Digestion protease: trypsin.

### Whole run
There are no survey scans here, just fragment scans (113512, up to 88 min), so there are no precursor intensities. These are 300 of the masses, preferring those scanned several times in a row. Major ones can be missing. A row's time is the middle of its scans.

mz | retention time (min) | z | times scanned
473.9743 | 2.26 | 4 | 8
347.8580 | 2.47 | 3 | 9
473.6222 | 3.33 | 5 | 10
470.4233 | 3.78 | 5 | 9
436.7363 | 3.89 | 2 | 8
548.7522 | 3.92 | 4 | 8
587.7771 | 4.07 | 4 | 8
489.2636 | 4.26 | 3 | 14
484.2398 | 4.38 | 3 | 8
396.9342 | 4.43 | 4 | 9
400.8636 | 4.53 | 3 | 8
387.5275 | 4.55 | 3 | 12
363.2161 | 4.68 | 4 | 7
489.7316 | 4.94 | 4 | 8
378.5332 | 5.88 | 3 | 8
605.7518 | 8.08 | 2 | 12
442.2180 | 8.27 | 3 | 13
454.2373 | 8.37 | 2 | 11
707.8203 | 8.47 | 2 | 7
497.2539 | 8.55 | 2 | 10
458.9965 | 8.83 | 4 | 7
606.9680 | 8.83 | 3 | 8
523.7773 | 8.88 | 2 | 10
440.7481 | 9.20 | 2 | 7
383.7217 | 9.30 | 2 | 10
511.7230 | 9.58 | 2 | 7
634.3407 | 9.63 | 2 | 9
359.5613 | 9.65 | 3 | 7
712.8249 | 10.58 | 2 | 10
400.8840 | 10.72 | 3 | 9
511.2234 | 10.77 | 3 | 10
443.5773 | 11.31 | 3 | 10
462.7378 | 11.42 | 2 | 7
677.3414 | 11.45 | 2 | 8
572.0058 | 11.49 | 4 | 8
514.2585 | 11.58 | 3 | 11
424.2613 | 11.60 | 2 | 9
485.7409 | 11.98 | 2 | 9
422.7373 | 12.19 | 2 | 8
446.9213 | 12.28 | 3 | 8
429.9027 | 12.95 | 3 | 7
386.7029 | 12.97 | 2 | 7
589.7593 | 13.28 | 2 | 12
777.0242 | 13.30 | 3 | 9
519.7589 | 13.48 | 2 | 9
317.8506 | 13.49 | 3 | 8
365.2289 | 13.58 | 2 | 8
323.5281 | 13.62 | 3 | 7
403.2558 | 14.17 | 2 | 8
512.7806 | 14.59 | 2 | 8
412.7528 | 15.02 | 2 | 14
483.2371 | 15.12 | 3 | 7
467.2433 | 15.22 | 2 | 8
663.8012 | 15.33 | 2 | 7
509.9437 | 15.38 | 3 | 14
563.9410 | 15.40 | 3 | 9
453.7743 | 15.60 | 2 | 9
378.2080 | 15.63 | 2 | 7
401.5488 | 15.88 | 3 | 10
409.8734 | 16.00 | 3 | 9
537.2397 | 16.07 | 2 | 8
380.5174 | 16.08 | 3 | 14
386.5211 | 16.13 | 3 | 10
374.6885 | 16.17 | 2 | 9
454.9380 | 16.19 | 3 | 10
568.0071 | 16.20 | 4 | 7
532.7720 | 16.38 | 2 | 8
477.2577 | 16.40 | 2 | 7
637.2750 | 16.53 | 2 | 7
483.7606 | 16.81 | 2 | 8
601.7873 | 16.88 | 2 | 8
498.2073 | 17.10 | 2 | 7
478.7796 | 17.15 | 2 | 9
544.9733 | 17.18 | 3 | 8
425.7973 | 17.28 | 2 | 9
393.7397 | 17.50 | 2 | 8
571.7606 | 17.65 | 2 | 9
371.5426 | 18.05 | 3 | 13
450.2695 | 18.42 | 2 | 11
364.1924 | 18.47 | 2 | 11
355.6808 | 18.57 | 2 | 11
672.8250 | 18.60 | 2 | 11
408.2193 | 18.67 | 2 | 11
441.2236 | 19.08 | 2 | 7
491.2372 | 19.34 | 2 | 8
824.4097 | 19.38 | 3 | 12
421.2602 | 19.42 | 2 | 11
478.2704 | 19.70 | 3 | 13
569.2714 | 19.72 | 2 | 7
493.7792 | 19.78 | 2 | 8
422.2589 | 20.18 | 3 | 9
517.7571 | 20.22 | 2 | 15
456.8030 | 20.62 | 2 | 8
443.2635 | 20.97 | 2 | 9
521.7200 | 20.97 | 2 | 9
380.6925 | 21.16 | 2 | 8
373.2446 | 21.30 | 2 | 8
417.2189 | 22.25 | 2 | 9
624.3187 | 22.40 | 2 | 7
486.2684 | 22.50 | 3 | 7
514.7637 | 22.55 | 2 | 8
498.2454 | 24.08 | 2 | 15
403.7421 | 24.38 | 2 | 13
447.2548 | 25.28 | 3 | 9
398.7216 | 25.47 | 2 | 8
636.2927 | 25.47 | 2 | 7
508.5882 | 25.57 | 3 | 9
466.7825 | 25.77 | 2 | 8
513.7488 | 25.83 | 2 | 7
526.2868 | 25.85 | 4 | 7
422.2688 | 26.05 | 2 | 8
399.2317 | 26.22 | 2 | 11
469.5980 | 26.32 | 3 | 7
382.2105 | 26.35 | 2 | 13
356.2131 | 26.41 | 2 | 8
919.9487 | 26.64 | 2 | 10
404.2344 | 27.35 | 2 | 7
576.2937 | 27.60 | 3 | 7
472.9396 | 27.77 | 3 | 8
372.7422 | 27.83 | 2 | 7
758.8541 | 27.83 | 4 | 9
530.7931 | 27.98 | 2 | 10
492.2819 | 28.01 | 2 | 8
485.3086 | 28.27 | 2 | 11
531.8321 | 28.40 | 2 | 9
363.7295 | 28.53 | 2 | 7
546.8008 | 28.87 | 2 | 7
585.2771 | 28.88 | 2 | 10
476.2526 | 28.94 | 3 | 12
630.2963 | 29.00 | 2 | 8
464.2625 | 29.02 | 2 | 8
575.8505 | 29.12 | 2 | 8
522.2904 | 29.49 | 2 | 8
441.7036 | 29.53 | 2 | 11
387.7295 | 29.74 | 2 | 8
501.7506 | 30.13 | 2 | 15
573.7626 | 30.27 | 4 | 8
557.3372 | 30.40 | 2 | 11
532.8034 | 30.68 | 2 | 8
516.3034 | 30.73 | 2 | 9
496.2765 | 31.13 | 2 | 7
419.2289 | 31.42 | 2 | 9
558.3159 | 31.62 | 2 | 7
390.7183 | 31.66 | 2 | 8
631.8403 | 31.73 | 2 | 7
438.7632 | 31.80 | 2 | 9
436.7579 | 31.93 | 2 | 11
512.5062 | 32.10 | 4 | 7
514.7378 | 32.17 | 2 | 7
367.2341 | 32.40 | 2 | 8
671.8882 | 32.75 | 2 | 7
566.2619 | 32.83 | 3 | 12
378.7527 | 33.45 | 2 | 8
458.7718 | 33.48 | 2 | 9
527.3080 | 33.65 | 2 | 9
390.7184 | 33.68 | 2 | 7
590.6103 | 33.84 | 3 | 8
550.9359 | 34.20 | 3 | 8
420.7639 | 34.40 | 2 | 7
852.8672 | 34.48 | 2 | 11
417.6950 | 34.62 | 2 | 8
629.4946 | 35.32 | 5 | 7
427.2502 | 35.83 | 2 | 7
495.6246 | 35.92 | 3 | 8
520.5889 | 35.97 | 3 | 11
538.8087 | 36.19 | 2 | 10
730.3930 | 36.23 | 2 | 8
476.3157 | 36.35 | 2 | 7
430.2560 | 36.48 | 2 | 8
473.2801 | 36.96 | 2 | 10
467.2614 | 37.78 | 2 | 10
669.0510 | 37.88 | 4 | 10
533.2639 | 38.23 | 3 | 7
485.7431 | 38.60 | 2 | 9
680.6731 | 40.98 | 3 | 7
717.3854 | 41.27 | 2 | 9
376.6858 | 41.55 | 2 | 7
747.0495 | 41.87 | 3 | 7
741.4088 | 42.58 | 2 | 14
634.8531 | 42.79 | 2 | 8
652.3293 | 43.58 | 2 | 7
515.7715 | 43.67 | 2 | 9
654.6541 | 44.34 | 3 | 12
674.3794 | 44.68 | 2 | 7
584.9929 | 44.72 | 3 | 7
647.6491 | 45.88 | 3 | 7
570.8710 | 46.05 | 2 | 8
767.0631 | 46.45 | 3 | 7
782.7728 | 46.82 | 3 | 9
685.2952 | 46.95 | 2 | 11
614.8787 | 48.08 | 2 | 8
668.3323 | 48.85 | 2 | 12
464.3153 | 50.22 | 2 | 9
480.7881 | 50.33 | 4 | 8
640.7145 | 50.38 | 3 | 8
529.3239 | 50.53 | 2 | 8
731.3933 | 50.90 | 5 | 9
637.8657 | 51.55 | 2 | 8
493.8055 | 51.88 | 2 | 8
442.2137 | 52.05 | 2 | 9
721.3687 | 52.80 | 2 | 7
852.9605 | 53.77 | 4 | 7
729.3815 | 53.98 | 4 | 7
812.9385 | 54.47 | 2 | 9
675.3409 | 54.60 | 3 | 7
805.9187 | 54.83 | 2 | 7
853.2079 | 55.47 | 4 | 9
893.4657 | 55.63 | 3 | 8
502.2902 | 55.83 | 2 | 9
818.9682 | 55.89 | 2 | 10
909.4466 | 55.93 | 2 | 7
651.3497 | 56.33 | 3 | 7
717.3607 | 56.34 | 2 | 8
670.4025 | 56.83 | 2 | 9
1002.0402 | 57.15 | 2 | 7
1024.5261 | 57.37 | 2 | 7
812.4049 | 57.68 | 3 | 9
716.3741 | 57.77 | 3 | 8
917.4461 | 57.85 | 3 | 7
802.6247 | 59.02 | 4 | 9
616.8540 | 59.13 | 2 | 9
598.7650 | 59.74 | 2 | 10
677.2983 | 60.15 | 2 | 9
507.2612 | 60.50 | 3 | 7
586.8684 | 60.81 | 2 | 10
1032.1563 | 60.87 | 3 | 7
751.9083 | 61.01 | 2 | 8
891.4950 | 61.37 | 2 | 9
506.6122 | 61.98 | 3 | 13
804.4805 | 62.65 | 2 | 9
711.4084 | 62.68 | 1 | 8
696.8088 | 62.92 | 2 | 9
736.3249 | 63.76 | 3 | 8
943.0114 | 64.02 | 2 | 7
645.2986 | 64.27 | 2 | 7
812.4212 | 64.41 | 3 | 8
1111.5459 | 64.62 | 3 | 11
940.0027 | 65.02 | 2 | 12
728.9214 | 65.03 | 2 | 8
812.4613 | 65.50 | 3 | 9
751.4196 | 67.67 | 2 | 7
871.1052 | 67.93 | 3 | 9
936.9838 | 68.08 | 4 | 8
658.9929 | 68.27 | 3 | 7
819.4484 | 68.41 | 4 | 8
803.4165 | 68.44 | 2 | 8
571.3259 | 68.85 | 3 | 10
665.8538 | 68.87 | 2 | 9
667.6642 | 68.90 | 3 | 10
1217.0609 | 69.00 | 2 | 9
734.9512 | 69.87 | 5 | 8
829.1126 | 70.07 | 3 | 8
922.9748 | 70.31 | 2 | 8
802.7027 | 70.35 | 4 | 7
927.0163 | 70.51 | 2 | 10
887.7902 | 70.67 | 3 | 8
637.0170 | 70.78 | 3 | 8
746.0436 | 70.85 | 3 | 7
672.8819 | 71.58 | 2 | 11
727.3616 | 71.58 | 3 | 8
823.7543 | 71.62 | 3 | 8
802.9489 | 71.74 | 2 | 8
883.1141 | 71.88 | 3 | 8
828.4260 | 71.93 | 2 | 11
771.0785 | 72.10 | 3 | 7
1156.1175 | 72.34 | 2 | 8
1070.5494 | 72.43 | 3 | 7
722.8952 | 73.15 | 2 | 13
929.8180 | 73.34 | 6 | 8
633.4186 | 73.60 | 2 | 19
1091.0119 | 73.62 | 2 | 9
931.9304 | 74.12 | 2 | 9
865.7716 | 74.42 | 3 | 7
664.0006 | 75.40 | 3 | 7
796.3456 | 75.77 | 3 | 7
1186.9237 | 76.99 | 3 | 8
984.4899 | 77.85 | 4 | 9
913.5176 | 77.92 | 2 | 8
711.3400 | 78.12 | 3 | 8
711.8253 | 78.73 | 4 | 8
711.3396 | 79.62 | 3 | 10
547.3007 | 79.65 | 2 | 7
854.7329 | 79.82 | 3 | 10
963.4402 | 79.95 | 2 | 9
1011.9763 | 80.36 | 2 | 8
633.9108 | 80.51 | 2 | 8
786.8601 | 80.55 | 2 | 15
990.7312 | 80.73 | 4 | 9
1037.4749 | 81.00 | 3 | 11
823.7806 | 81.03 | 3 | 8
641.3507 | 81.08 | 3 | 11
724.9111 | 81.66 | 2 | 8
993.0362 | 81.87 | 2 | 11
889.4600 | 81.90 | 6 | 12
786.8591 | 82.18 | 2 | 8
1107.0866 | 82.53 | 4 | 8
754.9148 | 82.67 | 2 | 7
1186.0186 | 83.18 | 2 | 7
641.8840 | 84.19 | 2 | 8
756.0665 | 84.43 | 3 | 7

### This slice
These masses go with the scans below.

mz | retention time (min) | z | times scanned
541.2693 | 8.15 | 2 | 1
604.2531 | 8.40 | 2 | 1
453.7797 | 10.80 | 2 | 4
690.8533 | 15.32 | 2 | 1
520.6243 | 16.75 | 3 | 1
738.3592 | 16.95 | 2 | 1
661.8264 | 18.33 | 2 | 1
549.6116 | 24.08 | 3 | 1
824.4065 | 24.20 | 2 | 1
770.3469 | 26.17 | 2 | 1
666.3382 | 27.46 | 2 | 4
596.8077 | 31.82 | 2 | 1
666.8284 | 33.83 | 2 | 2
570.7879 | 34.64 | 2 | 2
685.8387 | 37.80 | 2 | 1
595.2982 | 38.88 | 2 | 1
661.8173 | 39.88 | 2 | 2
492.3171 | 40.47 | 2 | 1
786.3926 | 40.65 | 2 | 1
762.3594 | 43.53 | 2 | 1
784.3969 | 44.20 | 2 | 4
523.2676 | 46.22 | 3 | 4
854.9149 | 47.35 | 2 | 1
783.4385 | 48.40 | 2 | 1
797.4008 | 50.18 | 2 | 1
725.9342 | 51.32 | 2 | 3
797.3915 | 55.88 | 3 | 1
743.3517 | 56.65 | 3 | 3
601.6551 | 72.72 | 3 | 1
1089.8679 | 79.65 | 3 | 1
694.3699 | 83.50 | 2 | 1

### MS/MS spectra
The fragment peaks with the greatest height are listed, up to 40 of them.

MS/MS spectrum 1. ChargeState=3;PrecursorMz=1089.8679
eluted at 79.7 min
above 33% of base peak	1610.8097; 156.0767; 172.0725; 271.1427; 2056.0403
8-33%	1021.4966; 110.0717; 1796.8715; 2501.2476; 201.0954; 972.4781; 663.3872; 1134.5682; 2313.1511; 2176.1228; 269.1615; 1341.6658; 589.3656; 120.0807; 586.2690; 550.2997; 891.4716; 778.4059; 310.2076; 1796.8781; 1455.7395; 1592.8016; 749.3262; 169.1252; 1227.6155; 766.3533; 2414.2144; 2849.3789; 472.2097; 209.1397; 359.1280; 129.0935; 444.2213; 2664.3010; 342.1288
Peak annotations: [(156.0767, "y1"), (269.1615, "y2"), (891.4716, "y7"), (1227.6155, "y10"), (1341.6658, "y11"), (1610.8097, "y14"), (1796.8715, "y16"), (972.4781, "y17++"), (172.0725, "b2"), (271.1427, "b3"), (766.3533, "b7"), (1592.8016, "y14-H2O"), (586.2690, "b6-NH3"), (749.3262, "b7-NH3"), (110.0717, "immonium H"), (120.0807, "immonium F")]
Candidate sequences:
* GNVFANYSTGSILFGEPATNAQHSFFQLIH, probability 0.45
* GNVFANYSTGSILFGEPATNAQHSFFQLLH, probability 0.45
Leucine and isoleucine cannot be told apart here.

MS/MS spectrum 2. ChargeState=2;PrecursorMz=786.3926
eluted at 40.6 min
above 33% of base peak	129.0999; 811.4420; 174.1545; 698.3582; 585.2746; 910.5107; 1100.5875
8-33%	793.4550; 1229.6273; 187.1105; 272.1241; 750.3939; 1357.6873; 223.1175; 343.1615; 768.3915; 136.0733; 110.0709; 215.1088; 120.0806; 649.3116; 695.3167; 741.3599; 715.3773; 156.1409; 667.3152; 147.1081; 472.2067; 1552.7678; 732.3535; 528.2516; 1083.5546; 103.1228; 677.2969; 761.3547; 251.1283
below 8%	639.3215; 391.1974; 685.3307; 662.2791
Peak annotations: [(391.1974, "y3"), (528.2516, "y4"), (585.2746, "y5"), (698.3582, "y6"), (811.4420, "y7"), (910.5107, "y8"), (1100.5875, "y9"), (1229.6273, "y10"), (1357.6873, "y12"), (272.1241, "b3"), (343.1615, "b4"), (472.2067, "b5"), (662.2791, "b6"), (1083.5546, "y9-NH3"), (187.1105, "a2"), (110.0709, "immonium H")]
Candidate sequences:
* DVGAEW(kyn)VILGHSER, probability 0.90

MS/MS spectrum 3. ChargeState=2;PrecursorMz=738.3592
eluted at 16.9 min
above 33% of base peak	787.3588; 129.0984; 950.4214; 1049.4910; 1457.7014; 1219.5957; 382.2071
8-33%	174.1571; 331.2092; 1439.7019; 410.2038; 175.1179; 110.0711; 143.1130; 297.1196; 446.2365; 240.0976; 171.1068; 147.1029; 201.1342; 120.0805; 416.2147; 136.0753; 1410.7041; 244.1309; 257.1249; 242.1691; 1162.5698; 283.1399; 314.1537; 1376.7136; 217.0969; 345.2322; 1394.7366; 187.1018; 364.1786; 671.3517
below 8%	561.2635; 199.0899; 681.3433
Peak annotations: [(175.1179, "y1"), (331.2092, "y3"), (446.2365, "y4"), (561.2635, "y5"), (787.3588, "y7"), (950.4214, "y8"), (1049.4910, "y9"), (1162.5698, "y10"), (1219.5957, "y11"), (257.1249, "b2"), (240.0976, "b2-NH3"), (297.1196, "b3-NH3"), (410.2038, "b4-NH3"), (671.3517, "b6-H2O"), (136.0753, "immonium Y")]
Candidate sequences:
* QQGIVYPEDDGVR, probability 0.99

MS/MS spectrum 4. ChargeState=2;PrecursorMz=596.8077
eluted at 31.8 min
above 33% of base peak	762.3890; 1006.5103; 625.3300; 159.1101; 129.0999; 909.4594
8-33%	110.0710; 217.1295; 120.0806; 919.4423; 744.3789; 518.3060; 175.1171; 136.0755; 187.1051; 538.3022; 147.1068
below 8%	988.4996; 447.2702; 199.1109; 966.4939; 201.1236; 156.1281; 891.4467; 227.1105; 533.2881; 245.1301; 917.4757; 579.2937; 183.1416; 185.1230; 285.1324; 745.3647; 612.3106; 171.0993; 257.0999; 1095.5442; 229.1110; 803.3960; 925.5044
Peak annotations: [(175.1171, "y1"), (538.3022, "y4"), (625.3300, "y5"), (762.3890, "y6"), (909.4594, "y7"), (1006.5103, "y8"), (187.1051, "b2"), (744.3789, "y6-H2O"), (745.3647, "y6-NH3"), (891.4467, "y7-H2O"), (988.4996, "y8-H2O"), (159.1101, "a2"), (245.1301, "int. PF"), (285.1324, "int. FH"), (110.0710, "immonium H"), (120.0806, "immonium F"), (136.0755, "immonium Y")]
Candidate sequences:
* SVPFHSSYLR, probability 0.99

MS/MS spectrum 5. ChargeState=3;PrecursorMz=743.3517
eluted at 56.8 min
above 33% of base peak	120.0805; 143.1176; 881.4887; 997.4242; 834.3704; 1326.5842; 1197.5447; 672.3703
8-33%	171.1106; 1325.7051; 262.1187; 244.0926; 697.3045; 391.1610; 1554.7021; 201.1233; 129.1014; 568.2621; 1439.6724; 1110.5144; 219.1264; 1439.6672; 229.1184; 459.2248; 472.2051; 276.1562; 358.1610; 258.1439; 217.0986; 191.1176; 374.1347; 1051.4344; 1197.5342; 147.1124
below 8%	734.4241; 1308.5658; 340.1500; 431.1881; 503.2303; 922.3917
Peak annotations: [(147.1124, "y1"), (276.1562, "y2"), (568.2621, "y4"), (697.3045, "y5"), (834.3704, "y6"), (997.4242, "y7"), (1110.5144, "y8"), (1197.5447, "y9"), (1326.5842, "y10"), (1439.6672, "y11"), (1554.7021, "y12"), (171.1106, "b2"), (129.1014, "y1-H2O"), (258.1439, "y2-H2O"), (340.1500, "y5-H2O++"), (1308.5658, "y10-H2O"), (143.1176, "a2"), (201.1233, "int. SI"), (229.1184, "int. LD"), (244.0926, "int. NE"), (262.1187, "int. FN"), (358.1610, "int. ELD"), (391.1610, "int. FNE"), (472.2051, "int. NELD"), (120.0805, "immonium F")]
Candidate sequences:
* AVFNELDIESIYHEYEEK, probability 0.99

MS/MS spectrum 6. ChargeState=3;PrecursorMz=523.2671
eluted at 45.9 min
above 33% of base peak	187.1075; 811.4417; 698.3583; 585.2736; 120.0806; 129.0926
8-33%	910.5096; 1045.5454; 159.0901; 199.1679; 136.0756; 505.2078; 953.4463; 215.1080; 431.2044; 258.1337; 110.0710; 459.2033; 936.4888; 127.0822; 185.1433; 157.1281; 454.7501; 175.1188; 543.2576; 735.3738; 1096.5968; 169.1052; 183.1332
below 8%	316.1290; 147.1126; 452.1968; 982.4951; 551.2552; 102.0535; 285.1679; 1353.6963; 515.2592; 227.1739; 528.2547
Compared with scan 2, the neutral mass is about 3.99 Da lighter. The peaks in common include scan 2's y4, y5, y6, y7 and y8. Shifted by that mass: scan 2's y9 to 1096.5968, y12 to 1353.6963.
Peak annotations: [(175.1188, "y1"), (528.2547, "y4"), (585.2736, "y5"), (698.3583, "y6"), (811.4417, "y7"), (910.5096, "y8"), (1096.5968, "y9"), (1353.6963, "y12"), (187.1075, "a2"), (227.1739, "int. IL"), (316.1290, "int. EW"), (102.0535, "immonium E"), (110.0710, "immonium H"), (159.0901, "immonium W")]
Candidate sequences:
* DVGAEWVILGHSER, probability 0.99

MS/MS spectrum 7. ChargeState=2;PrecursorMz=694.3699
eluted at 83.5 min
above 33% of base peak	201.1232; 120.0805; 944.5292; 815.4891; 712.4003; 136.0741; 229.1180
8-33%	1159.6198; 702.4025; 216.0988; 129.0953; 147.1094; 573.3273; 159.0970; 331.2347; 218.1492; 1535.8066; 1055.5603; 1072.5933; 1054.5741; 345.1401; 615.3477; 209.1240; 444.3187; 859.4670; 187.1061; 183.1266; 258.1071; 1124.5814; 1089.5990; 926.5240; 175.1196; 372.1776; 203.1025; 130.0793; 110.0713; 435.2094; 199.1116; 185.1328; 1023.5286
Peak annotations: [(218.1492, "y2"), (331.2347, "y3"), (444.3187, "y4"), (702.4025, "y6"), (815.4891, "y7"), (944.5292, "y8"), (1072.5933, "y9"), (1159.6198, "y10"), (229.1180, "b2"), (926.5240, "y8-H2O"), (1054.5741, "y9-H2O"), (1055.5603, "y9-NH3"), (201.1232, "a2"), (216.0988, "int. SQ"), (258.1071, "int. QE"), (345.1401, "int. SQE"), (372.1776, "int. EIE")]
Candidate sequences:
* DLSQEIEEILAK, probability 0.99

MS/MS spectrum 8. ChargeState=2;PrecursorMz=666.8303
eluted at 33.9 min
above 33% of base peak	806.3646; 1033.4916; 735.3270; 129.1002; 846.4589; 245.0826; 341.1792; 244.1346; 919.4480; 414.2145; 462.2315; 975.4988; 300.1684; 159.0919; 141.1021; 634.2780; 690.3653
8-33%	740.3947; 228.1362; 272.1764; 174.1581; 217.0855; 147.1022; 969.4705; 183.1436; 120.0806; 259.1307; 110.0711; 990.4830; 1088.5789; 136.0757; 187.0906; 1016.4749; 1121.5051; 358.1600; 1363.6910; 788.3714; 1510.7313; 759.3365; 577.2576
Peak annotations: [(462.2315, "y4"), (577.2576, "y5"), (634.2780, "y6"), (735.3270, "y7"), (806.3646, "y8"), (919.4480, "y9"), (1033.4916, "y10"), (300.1684, "b2"), (414.2145, "b3"), (272.1764, "a2"), (228.1362, "int. NL"), (159.0919, "immonium W")]
Candidate sequences:
* LWNLATGN(deam)SEAR, probability 0.99

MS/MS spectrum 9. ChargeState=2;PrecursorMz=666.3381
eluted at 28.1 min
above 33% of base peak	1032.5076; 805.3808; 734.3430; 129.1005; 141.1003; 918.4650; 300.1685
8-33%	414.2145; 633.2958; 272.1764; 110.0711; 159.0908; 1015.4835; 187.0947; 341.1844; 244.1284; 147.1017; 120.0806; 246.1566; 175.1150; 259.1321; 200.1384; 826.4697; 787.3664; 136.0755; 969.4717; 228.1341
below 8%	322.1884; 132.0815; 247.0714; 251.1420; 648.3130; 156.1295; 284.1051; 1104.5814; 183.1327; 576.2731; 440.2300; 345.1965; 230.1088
Compared with scan 8, this peptide measures about 0.98 Da lighter. The peaks in common include scan 8's b2 and b3. Shifted by that mass: scan 8's y5 to 576.2731, y6 to 633.2958, y7 to 734.3430, y8 to 805.3808, y9 to 918.4650.
Peak annotations: [(246.1566, "y2"), (576.2731, "y5"), (633.2958, "y6"), (734.3430, "y7"), (805.3808, "y8"), (918.4650, "y9"), (1032.5076, "y10"), (300.1685, "b2"), (414.2145, "b3"), (787.3664, "y8-H2O"), (1015.4835, "y10-NH3"), (272.1764, "a2"), (200.1384, "int. NL-CO"), (228.1341, "int. NL"), (159.0908, "immonium W")]
Candidate sequences:
* LWNLATGNSEAR, probability 0.99

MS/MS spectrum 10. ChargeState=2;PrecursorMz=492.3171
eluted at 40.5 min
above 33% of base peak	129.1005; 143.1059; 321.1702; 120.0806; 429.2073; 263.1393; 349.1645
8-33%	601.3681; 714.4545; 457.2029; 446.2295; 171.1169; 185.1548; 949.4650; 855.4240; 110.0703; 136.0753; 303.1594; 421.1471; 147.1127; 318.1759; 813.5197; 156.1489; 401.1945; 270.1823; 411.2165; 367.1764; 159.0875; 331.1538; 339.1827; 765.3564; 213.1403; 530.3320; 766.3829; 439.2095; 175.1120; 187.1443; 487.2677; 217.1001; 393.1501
Peak annotations: [(147.1127, "y1"), (318.1759, "y3"), (530.3320, "y5"), (601.3681, "y6"), (714.4545, "y7"), (813.5197, "y8"), (270.1823, "b3")]
Candidate sequences:
* GIVIALVGNK, probability 0.99

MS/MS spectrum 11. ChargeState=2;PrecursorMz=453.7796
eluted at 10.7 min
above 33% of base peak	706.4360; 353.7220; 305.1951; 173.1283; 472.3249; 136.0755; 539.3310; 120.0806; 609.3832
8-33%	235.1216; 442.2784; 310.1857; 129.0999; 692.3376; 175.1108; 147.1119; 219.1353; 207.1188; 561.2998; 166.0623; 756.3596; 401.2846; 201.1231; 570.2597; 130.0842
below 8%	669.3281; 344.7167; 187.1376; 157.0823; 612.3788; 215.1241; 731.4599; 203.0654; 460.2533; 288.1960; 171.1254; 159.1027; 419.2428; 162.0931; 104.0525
Peak annotations: [(401.2846, "y3"), (472.3249, "y4"), (609.3832, "y5"), (305.1951, "y5++"), (706.4360, "y6"), (353.7220, "y6++"), (201.1231, "b2"), (310.1857, "b6++"), (173.1283, "a2"), (419.2428, "int. LPHA")]
Candidate sequences:
* SLPHAILR, probability 0.98

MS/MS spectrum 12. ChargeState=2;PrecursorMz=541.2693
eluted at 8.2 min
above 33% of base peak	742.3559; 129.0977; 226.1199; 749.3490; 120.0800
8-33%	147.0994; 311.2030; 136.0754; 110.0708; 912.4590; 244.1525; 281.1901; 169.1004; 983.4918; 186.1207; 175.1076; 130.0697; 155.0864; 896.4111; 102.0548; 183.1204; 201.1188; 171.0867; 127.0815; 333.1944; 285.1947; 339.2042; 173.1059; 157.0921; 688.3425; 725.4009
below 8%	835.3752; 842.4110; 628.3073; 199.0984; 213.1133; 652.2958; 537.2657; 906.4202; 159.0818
Peak annotations: [(537.2657, "y4"), (652.2958, "y5"), (749.3490, "y6"), (896.4111, "y7"), (186.1207, "b2"), (333.1944, "b3"), (169.1004, "b2-NH3"), (102.0548, "immonium E"), (120.0800, "immonium F")]
Candidate sequences:
* GKFPDENFK, probability 0.98

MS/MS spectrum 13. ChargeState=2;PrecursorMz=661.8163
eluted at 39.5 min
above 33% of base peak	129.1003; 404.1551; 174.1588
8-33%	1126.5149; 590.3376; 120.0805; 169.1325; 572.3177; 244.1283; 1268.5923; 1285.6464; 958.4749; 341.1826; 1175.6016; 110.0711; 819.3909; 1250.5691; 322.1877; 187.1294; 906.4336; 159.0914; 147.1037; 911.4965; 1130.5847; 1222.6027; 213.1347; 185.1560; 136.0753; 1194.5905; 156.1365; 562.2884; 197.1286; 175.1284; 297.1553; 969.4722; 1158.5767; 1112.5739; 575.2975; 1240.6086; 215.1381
Peak annotations: [(562.2884, "y5"), (819.3909, "y8"), (906.4336, "y9"), (1126.5149, "y11"), (197.1286, "b2"), (169.1325, "a2"), (136.0753, "immonium Y")]
Candidate sequences:
* PVGYSAADVSSNR, probability 0.75

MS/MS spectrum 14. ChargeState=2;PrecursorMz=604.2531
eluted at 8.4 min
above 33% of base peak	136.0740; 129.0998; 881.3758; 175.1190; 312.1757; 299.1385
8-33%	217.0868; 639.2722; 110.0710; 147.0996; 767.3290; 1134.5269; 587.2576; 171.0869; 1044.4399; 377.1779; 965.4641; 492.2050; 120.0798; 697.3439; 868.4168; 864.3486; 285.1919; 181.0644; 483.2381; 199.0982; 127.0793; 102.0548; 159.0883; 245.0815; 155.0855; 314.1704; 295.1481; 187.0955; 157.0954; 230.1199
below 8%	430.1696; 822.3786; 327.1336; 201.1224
Peak annotations: [(175.1190, "y1"), (377.1779, "y3"), (492.2050, "y4"), (639.2722, "y5"), (767.3290, "y6"), (881.3758, "y7"), (1044.4399, "y8"), (327.1336, "b2"), (864.3486, "y7-NH3"), (299.1385, "a2"), (120.0798, "immonium F"), (136.0740, "immonium Y")]
Candidate sequences:
* YYNQFDSDR, probability 0.99

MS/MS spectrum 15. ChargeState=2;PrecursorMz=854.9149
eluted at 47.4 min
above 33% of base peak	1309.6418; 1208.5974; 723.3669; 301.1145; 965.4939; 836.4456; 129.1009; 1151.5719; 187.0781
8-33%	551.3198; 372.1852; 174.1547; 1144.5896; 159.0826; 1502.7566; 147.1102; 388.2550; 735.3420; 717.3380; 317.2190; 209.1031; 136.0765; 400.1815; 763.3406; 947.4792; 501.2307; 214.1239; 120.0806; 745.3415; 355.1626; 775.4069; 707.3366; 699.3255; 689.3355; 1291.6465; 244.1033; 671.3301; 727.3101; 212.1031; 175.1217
Peak annotations: [(147.1102, "y1"), (317.2190, "y3"), (388.2550, "y4"), (551.3198, "y5"), (723.3669, "y7"), (836.4456, "y8"), (965.4939, "y9"), (1151.5719, "y10"), (1208.5974, "y11"), (1309.6418, "y12"), (301.1145, "b3"), (400.1815, "b4"), (501.2307, "b5"), (129.1009, "y1-H2O"), (947.4792, "y9-H2O"), (727.3101, "b7-NH3"), (372.1852, "a4"), (136.0765, "immonium Y")]
Candidate sequences:
* GENVTGWEIGDYAGIK, probability 0.99

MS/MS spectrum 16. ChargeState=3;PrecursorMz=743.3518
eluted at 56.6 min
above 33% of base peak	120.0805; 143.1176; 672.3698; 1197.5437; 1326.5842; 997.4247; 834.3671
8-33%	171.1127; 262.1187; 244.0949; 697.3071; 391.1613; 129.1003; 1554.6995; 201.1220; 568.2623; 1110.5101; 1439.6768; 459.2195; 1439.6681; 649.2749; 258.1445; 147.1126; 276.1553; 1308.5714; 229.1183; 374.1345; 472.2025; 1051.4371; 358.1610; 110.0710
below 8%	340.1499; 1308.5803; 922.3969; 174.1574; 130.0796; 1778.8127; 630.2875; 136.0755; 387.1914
Same precursor as scan 5 and at about the same time. The peaks in common include that scan's y5, y6, y7, y8, y9, y10, y11 and y12.
Peak annotations: [(147.1126, "y1"), (276.1553, "y2"), (568.2623, "y4"), (697.3071, "y5"), (834.3671, "y6"), (997.4247, "y7"), (1110.5101, "y8"), (1197.5437, "y9"), (1326.5842, "y10"), (1439.6681, "y11"), (1554.6995, "y12"), (171.1127, "b2"), (258.1445, "y2-H2O"), (387.1914, "y3-H2O"), (340.1499, "y5-H2O++"), (1308.5714, "y10-H2O"), (1778.8127, "y14-H2O"), (143.1176, "a2"), (201.1220, "int. SI"), (229.1183, "int. LD"), (244.0949, "int. NE"), (262.1187, "int. FN"), (358.1610, "int. ELD"), (391.1613, "int. FNE"), (472.2025, "int. NELD"), (110.0710, "immonium H"), (120.0805, "immonium F"), (136.0755, "immonium Y")]
Candidate sequences:
* AVFNELDIESIYHEYEEK, probability 0.99

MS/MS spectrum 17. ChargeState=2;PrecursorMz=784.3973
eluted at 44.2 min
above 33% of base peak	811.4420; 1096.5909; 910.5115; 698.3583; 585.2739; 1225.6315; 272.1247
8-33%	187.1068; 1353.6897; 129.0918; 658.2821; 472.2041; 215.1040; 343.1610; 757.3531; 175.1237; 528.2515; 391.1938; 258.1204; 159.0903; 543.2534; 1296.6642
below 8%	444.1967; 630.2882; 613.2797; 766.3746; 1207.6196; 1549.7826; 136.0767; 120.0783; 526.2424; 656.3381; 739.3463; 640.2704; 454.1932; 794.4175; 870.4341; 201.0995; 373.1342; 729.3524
The same neutral mass as scan 6, in a different charge state, but 2 min earlier. Recurring here: scan 6's y4, y5, y6, y7, y8, y9 and y12.
Peak annotations: [(391.1938, "y3"), (528.2515, "y4"), (585.2739, "y5"), (698.3583, "y6"), (811.4420, "y7"), (910.5115, "y8"), (1096.5909, "y9"), (1225.6315, "y10"), (1296.6642, "y11"), (1353.6897, "y12"), (215.1040, "b2"), (272.1247, "b3"), (343.1610, "b4"), (472.2041, "b5"), (658.2821, "b6"), (757.3531, "b7"), (870.4341, "b8"), (794.4175, "y7-NH3"), (1207.6196, "y10-H2O"), (454.1932, "b5-H2O"), (640.2704, "b6-H2O"), (739.3463, "b7-H2O"), (187.1068, "a2"), (630.2882, "a6"), (729.3524, "a7"), (159.0903, "immonium W")]
Candidate sequences:
* DVGAEWVILGHSER, probability 0.99

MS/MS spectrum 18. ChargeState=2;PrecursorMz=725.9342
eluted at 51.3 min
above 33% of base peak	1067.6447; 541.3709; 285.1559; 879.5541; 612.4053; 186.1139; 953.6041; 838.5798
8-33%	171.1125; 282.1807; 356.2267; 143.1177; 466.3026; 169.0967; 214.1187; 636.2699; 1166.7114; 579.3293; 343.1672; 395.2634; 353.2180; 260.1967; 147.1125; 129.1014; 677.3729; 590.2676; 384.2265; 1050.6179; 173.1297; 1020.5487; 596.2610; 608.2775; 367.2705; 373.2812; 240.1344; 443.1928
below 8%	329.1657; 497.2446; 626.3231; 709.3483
Peak annotations: [(147.1125, "y1"), (260.1967, "y2"), (373.2812, "y3"), (541.3709, "y5"), (612.4053, "y6"), (838.5798, "y8"), (953.6041, "y9"), (1067.6447, "y10"), (1166.7114, "y11"), (171.1125, "b2"), (285.1559, "b3"), (384.2265, "b4"), (129.1014, "y1-H2O"), (1050.6179, "y10-NH3"), (596.2610, "b6-NH3"), (709.3483, "b7-NH3"), (143.1177, "a2"), (356.2267, "a4"), (169.0967, "int. AP"), (214.1187, "int. NV"), (240.1344, "int. APA"), (282.1807, "int. IAP"), (353.2180, "int. IAPA"), (395.2634, "int. IIAP")]
Candidate sequences:
* VANVNDIIAPALIK, probability 0.99

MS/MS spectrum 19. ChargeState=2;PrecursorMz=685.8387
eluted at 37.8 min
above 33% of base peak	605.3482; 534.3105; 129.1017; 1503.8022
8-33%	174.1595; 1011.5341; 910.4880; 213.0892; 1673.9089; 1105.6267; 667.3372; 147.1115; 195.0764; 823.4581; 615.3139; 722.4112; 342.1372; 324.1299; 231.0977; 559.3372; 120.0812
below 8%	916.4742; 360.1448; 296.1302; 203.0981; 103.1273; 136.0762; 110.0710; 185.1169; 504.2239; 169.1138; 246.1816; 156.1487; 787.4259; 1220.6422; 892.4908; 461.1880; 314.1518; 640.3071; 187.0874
Peak annotations: [(147.1115, "y1"), (246.1816, "y2"), (559.3372, "y5"), (722.4112, "y6"), (823.4581, "y7"), (910.4880, "y8"), (1011.5341, "y9"), (231.0977, "b2"), (360.1448, "b3"), (461.1880, "b4"), (129.1017, "y1-H2O"), (213.0892, "b2-H2O"), (136.0762, "immonium Y")]
Candidate sequences:
* (ac)-STETSTYAELVK, probability 0.99

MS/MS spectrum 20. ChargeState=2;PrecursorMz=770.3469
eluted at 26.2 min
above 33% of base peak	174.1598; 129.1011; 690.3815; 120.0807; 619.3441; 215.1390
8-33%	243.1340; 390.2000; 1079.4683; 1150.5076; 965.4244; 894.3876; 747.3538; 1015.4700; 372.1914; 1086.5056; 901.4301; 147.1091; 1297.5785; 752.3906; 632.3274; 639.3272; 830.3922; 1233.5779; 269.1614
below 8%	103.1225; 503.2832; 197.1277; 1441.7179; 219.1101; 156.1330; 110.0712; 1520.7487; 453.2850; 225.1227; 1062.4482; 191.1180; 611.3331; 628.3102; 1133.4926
Peak annotations: [(503.2832, "y4"), (632.3274, "y5"), (747.3538, "y6"), (894.3876, "y7"), (965.4244, "y8"), (1079.4683, "y9"), (1297.5785, "y11"), (243.1340, "b2"), (390.2000, "b3"), (1150.5076, "b10"), (129.1011, "y1-H2O"), (830.3922, "y7-CH4SO"), (901.4301, "y8-CH4SO"), (1015.4700, "y9-CH4SO"), (1062.4482, "y9-NH3"), (1086.5056, "y10-CH4SO"), (1233.5779, "y11-CH4SO"), (225.1227, "b2-H2O"), (372.1914, "b3-H2O"), (628.3102, "b6-H2O"), (1133.4926, "b10-NH3"), (215.1390, "a2"), (120.0807, "immonium F")]
Candidate sequences:
* ELFANAM(ox)DEINEK, probability 0.90

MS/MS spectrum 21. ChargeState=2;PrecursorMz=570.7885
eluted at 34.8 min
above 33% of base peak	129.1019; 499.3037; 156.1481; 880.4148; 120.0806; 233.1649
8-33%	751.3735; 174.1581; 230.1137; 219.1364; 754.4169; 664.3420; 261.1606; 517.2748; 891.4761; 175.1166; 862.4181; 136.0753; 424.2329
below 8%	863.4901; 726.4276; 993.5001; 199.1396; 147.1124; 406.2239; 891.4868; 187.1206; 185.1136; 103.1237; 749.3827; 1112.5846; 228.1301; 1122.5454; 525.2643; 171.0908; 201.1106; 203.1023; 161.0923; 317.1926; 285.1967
Peak annotations: [(175.1166, "y1"), (317.1926, "y3"), (517.2748, "y5"), (664.3420, "y6"), (751.3735, "y7"), (880.4148, "y8"), (993.5001, "y9"), (261.1606, "b2"), (233.1649, "a2"), (120.0806, "immonium F")]
Candidate sequences:
* FLESFAEAAR, probability 0.99

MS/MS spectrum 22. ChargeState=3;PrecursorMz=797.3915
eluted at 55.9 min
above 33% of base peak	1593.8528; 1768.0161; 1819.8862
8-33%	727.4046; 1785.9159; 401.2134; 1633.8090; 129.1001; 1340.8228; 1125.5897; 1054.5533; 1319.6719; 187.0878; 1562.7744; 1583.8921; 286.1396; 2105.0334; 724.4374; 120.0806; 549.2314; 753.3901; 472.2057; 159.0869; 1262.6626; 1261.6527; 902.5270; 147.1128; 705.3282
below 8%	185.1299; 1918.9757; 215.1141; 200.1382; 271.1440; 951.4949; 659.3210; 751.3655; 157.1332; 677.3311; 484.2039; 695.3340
Peak annotations: [(401.2134, "y3"), (724.4374, "y6"), (1054.5533, "y9"), (1125.5897, "y10"), (1262.6626, "y11"), (1319.6719, "y12"), (753.3901, "y13++"), (1562.7744, "y14"), (1633.8090, "y15"), (1819.8862, "y16"), (1918.9757, "y17"), (2105.0334, "y19"), (286.1396, "b3"), (472.2057, "b5")]
Candidate sequences:
* ADVDAVWAGWGHASENPLLPER, probability 0.99

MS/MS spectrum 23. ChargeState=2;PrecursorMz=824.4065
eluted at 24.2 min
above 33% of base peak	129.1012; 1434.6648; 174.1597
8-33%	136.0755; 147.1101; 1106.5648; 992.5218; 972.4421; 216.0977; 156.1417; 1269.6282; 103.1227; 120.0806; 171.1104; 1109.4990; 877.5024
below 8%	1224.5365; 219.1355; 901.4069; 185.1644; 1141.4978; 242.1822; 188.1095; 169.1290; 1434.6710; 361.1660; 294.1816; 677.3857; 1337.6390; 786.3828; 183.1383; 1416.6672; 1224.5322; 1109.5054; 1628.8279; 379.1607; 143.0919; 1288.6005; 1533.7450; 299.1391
Peak annotations: [(147.1101, "y1"), (294.1816, "y2"), (786.3828, "y7"), (901.4069, "y8"), (972.4421, "y9"), (1109.4990, "y10"), (1224.5322, "y11"), (1434.6648, "y13"), (1533.7450, "y14"), (129.1012, "y1-H2O"), (1416.6672, "y13-H2O"), (185.1644, "a2"), (120.0806, "immonium F"), (136.0755, "immonium Y")]
Candidate sequences:
* LVPLDHADSNYGAFK at M+1, probability 0.90

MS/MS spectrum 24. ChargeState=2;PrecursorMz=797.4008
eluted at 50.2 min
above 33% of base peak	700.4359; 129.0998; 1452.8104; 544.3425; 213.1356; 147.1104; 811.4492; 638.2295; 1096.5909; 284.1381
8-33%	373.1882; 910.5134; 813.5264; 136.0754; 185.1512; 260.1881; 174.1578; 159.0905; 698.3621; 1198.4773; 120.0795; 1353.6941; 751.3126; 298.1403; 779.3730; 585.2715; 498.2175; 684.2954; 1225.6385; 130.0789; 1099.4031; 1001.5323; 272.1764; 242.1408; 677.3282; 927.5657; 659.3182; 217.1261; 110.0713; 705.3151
Against scan 17, this peptide measures about 26.01 Da heavier. Shared peaks include scan 17's y5, y6, y7, y8, y9, y10 and y12. Moved by the same mass: that scan's b3 to 298.1403, b5 to 498.2175, b6 to 684.2954.
Peak annotations: [(585.2715, "y5"), (698.3621, "y6"), (811.4492, "y7"), (910.5134, "y8"), (1096.5909, "y9"), (1225.6385, "y10"), (1353.6941, "y12"), (298.1403, "b3"), (498.2175, "b5"), (684.2954, "b6"), (373.1882, "y3-H2O"), (110.0713, "immonium H"), (159.0905, "immonium W")]
Candidate sequences:
* (+26)-DVGAEWVILGHSER, probability 0.75

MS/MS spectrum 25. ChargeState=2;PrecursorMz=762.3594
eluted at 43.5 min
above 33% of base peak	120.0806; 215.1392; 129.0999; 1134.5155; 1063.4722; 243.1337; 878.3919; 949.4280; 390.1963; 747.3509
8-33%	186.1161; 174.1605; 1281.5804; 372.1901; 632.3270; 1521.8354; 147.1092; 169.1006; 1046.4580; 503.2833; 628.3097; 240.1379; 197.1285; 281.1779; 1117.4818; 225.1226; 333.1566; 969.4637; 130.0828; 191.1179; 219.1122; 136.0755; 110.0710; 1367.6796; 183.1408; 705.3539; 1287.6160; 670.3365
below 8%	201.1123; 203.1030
Against scan 20, this peptide measures about 15.97 Da lighter. Shared peaks include scan 20's b2, y4, y5 and y6. Shifted by that mass: that scan's b10 to 1134.5155, y8 to 949.4280, y9 to 1063.4722, y11 to 1281.5804.
Peak annotations: [(503.2833, "y4"), (632.3270, "y5"), (747.3509, "y6"), (878.3919, "y7"), (949.4280, "y8"), (1063.4722, "y9"), (1281.5804, "y11"), (243.1337, "b2"), (1134.5155, "b10"), (225.1226, "b2-H2O"), (372.1901, "b3-H2O"), (628.3097, "b6-H2O"), (1117.4818, "b10-NH3"), (215.1392, "a2"), (191.1179, "int. FA-CO"), (219.1122, "int. FA"), (333.1566, "int. FAN"), (120.0806, "immonium F")]
Candidate sequences:
* ELFANAMDEINEK, probability 0.99

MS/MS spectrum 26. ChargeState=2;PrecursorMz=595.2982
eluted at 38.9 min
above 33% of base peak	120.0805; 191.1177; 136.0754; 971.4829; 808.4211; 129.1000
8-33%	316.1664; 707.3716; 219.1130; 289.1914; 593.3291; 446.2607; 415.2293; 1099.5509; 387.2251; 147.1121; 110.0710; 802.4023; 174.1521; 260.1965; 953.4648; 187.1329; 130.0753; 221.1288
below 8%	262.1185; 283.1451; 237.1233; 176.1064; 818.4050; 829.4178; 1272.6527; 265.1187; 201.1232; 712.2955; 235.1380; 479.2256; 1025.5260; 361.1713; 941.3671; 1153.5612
Peak annotations: [(147.1121, "y1"), (260.1965, "y2"), (446.2607, "y4"), (593.3291, "y5"), (707.3716, "y6"), (808.4211, "y7"), (971.4829, "y8"), (219.1130, "b2"), (953.4648, "y8-H2O"), (191.1177, "a2"), (237.1233, "int. YT-CO"), (262.1185, "int. NF"), (265.1187, "int. YT"), (120.0805, "immonium F"), (136.0754, "immonium Y")]
Candidate sequences:
* AFYTNFGEIK, probability 0.99

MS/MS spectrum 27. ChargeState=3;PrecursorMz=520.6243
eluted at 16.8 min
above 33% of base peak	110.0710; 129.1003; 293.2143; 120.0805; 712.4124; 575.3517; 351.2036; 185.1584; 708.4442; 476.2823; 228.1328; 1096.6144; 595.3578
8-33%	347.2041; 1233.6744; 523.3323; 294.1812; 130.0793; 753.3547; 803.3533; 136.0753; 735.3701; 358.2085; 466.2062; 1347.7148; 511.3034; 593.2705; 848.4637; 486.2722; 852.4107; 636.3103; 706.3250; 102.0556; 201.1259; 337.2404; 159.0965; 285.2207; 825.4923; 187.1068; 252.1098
Peak annotations: [(358.2085, "y3"), (753.3547, "y6"), (852.4107, "y7"), (595.3578, "b5"), (708.4442, "b6"), (201.1259, "a2"), (102.0556, "immonium E"), (110.0710, "immonium H")]
Candidate sequences:
* DIRPLLVEEHPNK, probability 0.90

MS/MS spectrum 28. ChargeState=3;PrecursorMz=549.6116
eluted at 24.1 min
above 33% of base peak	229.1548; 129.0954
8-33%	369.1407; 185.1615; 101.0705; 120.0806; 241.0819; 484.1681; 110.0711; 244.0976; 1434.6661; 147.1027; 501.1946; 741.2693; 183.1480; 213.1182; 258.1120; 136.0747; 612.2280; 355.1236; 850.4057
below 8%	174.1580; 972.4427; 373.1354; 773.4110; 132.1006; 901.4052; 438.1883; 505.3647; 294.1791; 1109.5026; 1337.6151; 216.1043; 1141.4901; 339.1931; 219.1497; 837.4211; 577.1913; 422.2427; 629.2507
Peak annotations: [(294.1791, "y2"), (422.2427, "y4"), (901.4052, "y8"), (972.4427, "y9"), (1109.5026, "y10"), (1337.6151, "y12"), (1434.6661, "y13"), (110.0711, "immonium H"), (120.0806, "immonium F"), (136.0747, "immonium Y")]
Candidate sequences:
* LVPLDHADSNYGAFK, probability 0.99

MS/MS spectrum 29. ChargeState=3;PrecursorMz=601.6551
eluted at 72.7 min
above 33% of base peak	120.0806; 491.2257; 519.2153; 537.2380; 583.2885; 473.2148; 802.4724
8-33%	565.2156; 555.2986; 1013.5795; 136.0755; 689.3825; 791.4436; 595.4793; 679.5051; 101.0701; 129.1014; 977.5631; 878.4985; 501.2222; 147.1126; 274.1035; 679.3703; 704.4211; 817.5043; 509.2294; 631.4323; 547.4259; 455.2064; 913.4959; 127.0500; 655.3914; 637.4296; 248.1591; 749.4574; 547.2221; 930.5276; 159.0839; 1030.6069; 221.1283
Peak annotations: [(147.1126, "y1"), (248.1591, "y2"), (689.3825, "y6"), (802.4724, "y7"), (930.5276, "y8"), (129.1014, "y1-H2O"), (913.4959, "y8-NH3"), (101.0701, "immonium Q"), (120.0806, "immonium F")]
Candidate sequences:
* GDPLELTFQLDNIVTK, probability 0.90

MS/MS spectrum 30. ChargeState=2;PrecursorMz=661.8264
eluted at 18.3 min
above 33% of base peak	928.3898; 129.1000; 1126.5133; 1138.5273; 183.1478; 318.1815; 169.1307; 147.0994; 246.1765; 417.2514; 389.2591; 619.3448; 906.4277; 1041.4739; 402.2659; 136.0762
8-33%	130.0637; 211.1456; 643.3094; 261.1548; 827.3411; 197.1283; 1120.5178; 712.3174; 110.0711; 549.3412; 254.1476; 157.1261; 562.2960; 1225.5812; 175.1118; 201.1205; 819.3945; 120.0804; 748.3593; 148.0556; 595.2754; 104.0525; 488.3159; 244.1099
Peak annotations: [(562.2960, "y5"), (748.3593, "y7"), (819.3945, "y8"), (906.4277, "y9"), (1126.5133, "y11"), (1225.5812, "y12"), (197.1283, "b2"), (254.1476, "b3"), (169.1307, "a2"), (136.0762, "immonium Y")]
Candidate sequences:
* PVGYSAADVSSNR, probability 0.90

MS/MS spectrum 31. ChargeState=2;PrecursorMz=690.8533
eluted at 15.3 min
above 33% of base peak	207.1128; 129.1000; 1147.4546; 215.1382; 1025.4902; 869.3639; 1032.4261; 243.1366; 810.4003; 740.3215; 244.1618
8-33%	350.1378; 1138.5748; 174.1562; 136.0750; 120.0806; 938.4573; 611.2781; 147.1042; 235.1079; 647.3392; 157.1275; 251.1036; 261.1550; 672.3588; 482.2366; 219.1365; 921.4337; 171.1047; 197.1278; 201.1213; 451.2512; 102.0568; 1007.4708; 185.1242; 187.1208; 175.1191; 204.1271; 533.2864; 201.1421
Peak annotations: [(244.1618, "y2"), (533.2864, "y5"), (647.3392, "y6"), (810.4003, "y7"), (938.4573, "y8"), (1025.4902, "y9"), (1138.5748, "y10"), (243.1366, "b2"), (921.4337, "y8-NH3"), (1007.4708, "y9-H2O"), (102.0568, "a1"), (215.1382, "a2"), (136.0750, "immonium Y")]
Candidate sequences:
* ELLSQYNSTTPK, probability 0.99

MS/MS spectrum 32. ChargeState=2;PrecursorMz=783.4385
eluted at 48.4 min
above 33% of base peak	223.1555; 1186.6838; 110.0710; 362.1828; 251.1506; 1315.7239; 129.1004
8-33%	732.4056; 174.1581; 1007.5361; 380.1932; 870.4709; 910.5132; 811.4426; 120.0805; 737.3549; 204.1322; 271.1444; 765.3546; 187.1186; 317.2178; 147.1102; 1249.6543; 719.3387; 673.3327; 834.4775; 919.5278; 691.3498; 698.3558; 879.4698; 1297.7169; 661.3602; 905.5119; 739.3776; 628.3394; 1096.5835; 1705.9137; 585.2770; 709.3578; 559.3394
Peak annotations: [(147.1102, "y1"), (204.1322, "y2"), (317.2178, "y3"), (559.3394, "y5"), (834.4775, "y7"), (905.5119, "y8"), (1186.6838, "y11"), (1315.7239, "y12"), (251.1506, "b2"), (380.1932, "b3"), (661.3602, "b6"), (732.4056, "b7"), (879.4698, "b8"), (1007.5361, "b9"), (1249.6543, "b11"), (129.1004, "y1-H2O"), (1297.7169, "y12-H2O"), (362.1828, "b3-H2O"), (223.1555, "a2"), (110.0710, "immonium H"), (120.0805, "immonium F")]
Candidate sequences:
* HIEPALAFQLELGK, probability 0.99

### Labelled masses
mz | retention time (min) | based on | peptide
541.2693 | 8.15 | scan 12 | GKFPDENFK
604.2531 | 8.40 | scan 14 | YYNQFDSDR
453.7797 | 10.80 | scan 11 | SLPHAILR
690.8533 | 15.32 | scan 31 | ELLSQYNSTTPK
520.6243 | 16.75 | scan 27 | DIRPLLVEEHPNK
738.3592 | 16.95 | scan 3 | QQGIVYPEDDGVR
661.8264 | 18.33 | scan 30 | PVGYSAADVSSNR
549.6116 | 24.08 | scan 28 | LVPLDHADSNYGAFK
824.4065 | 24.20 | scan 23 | LVPLDHADSNYGAFK at M+1
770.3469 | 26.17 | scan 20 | ELFANAM(ox)DEINEK
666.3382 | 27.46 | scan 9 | LWNLATGNSEAR
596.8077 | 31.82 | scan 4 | SVPFHSSYLR
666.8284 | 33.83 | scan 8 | LWNLATGN(deam)SEAR
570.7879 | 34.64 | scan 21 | FLESFAEAAR
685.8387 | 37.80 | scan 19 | (ac)-STETSTYAELVK
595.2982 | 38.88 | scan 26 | AFYTNFGEIK
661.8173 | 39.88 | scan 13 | PVGYSAADVSSNR (uncertain)
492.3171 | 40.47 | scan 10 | GIVIALVGNK
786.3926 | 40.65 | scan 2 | DVGAEW(kyn)VILGHSER
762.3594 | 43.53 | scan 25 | ELFANAMDEINEK
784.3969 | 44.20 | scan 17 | DVGAEWVILGHSER
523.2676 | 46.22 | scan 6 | DVGAEWVILGHSER
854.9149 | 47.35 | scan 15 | GENVTGWEIGDYAGIK
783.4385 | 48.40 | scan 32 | HIEPALAFQLELGK
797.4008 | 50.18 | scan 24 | (+26)-DVGAEWVILGHSER (uncertain)
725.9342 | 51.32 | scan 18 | VANVNDIIAPALIK
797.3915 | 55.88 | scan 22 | ADVDAVWAGWGHASENPLLPER
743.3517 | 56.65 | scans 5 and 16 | AVFNELDIESIYHEYEEK
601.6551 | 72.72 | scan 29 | GDPLELTFQLDNIVTK
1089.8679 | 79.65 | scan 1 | GNVFANYSTGSILFGEPATNAQHSFFQLIH (I or L uncertain)
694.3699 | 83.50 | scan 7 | DLSQEIEEILAK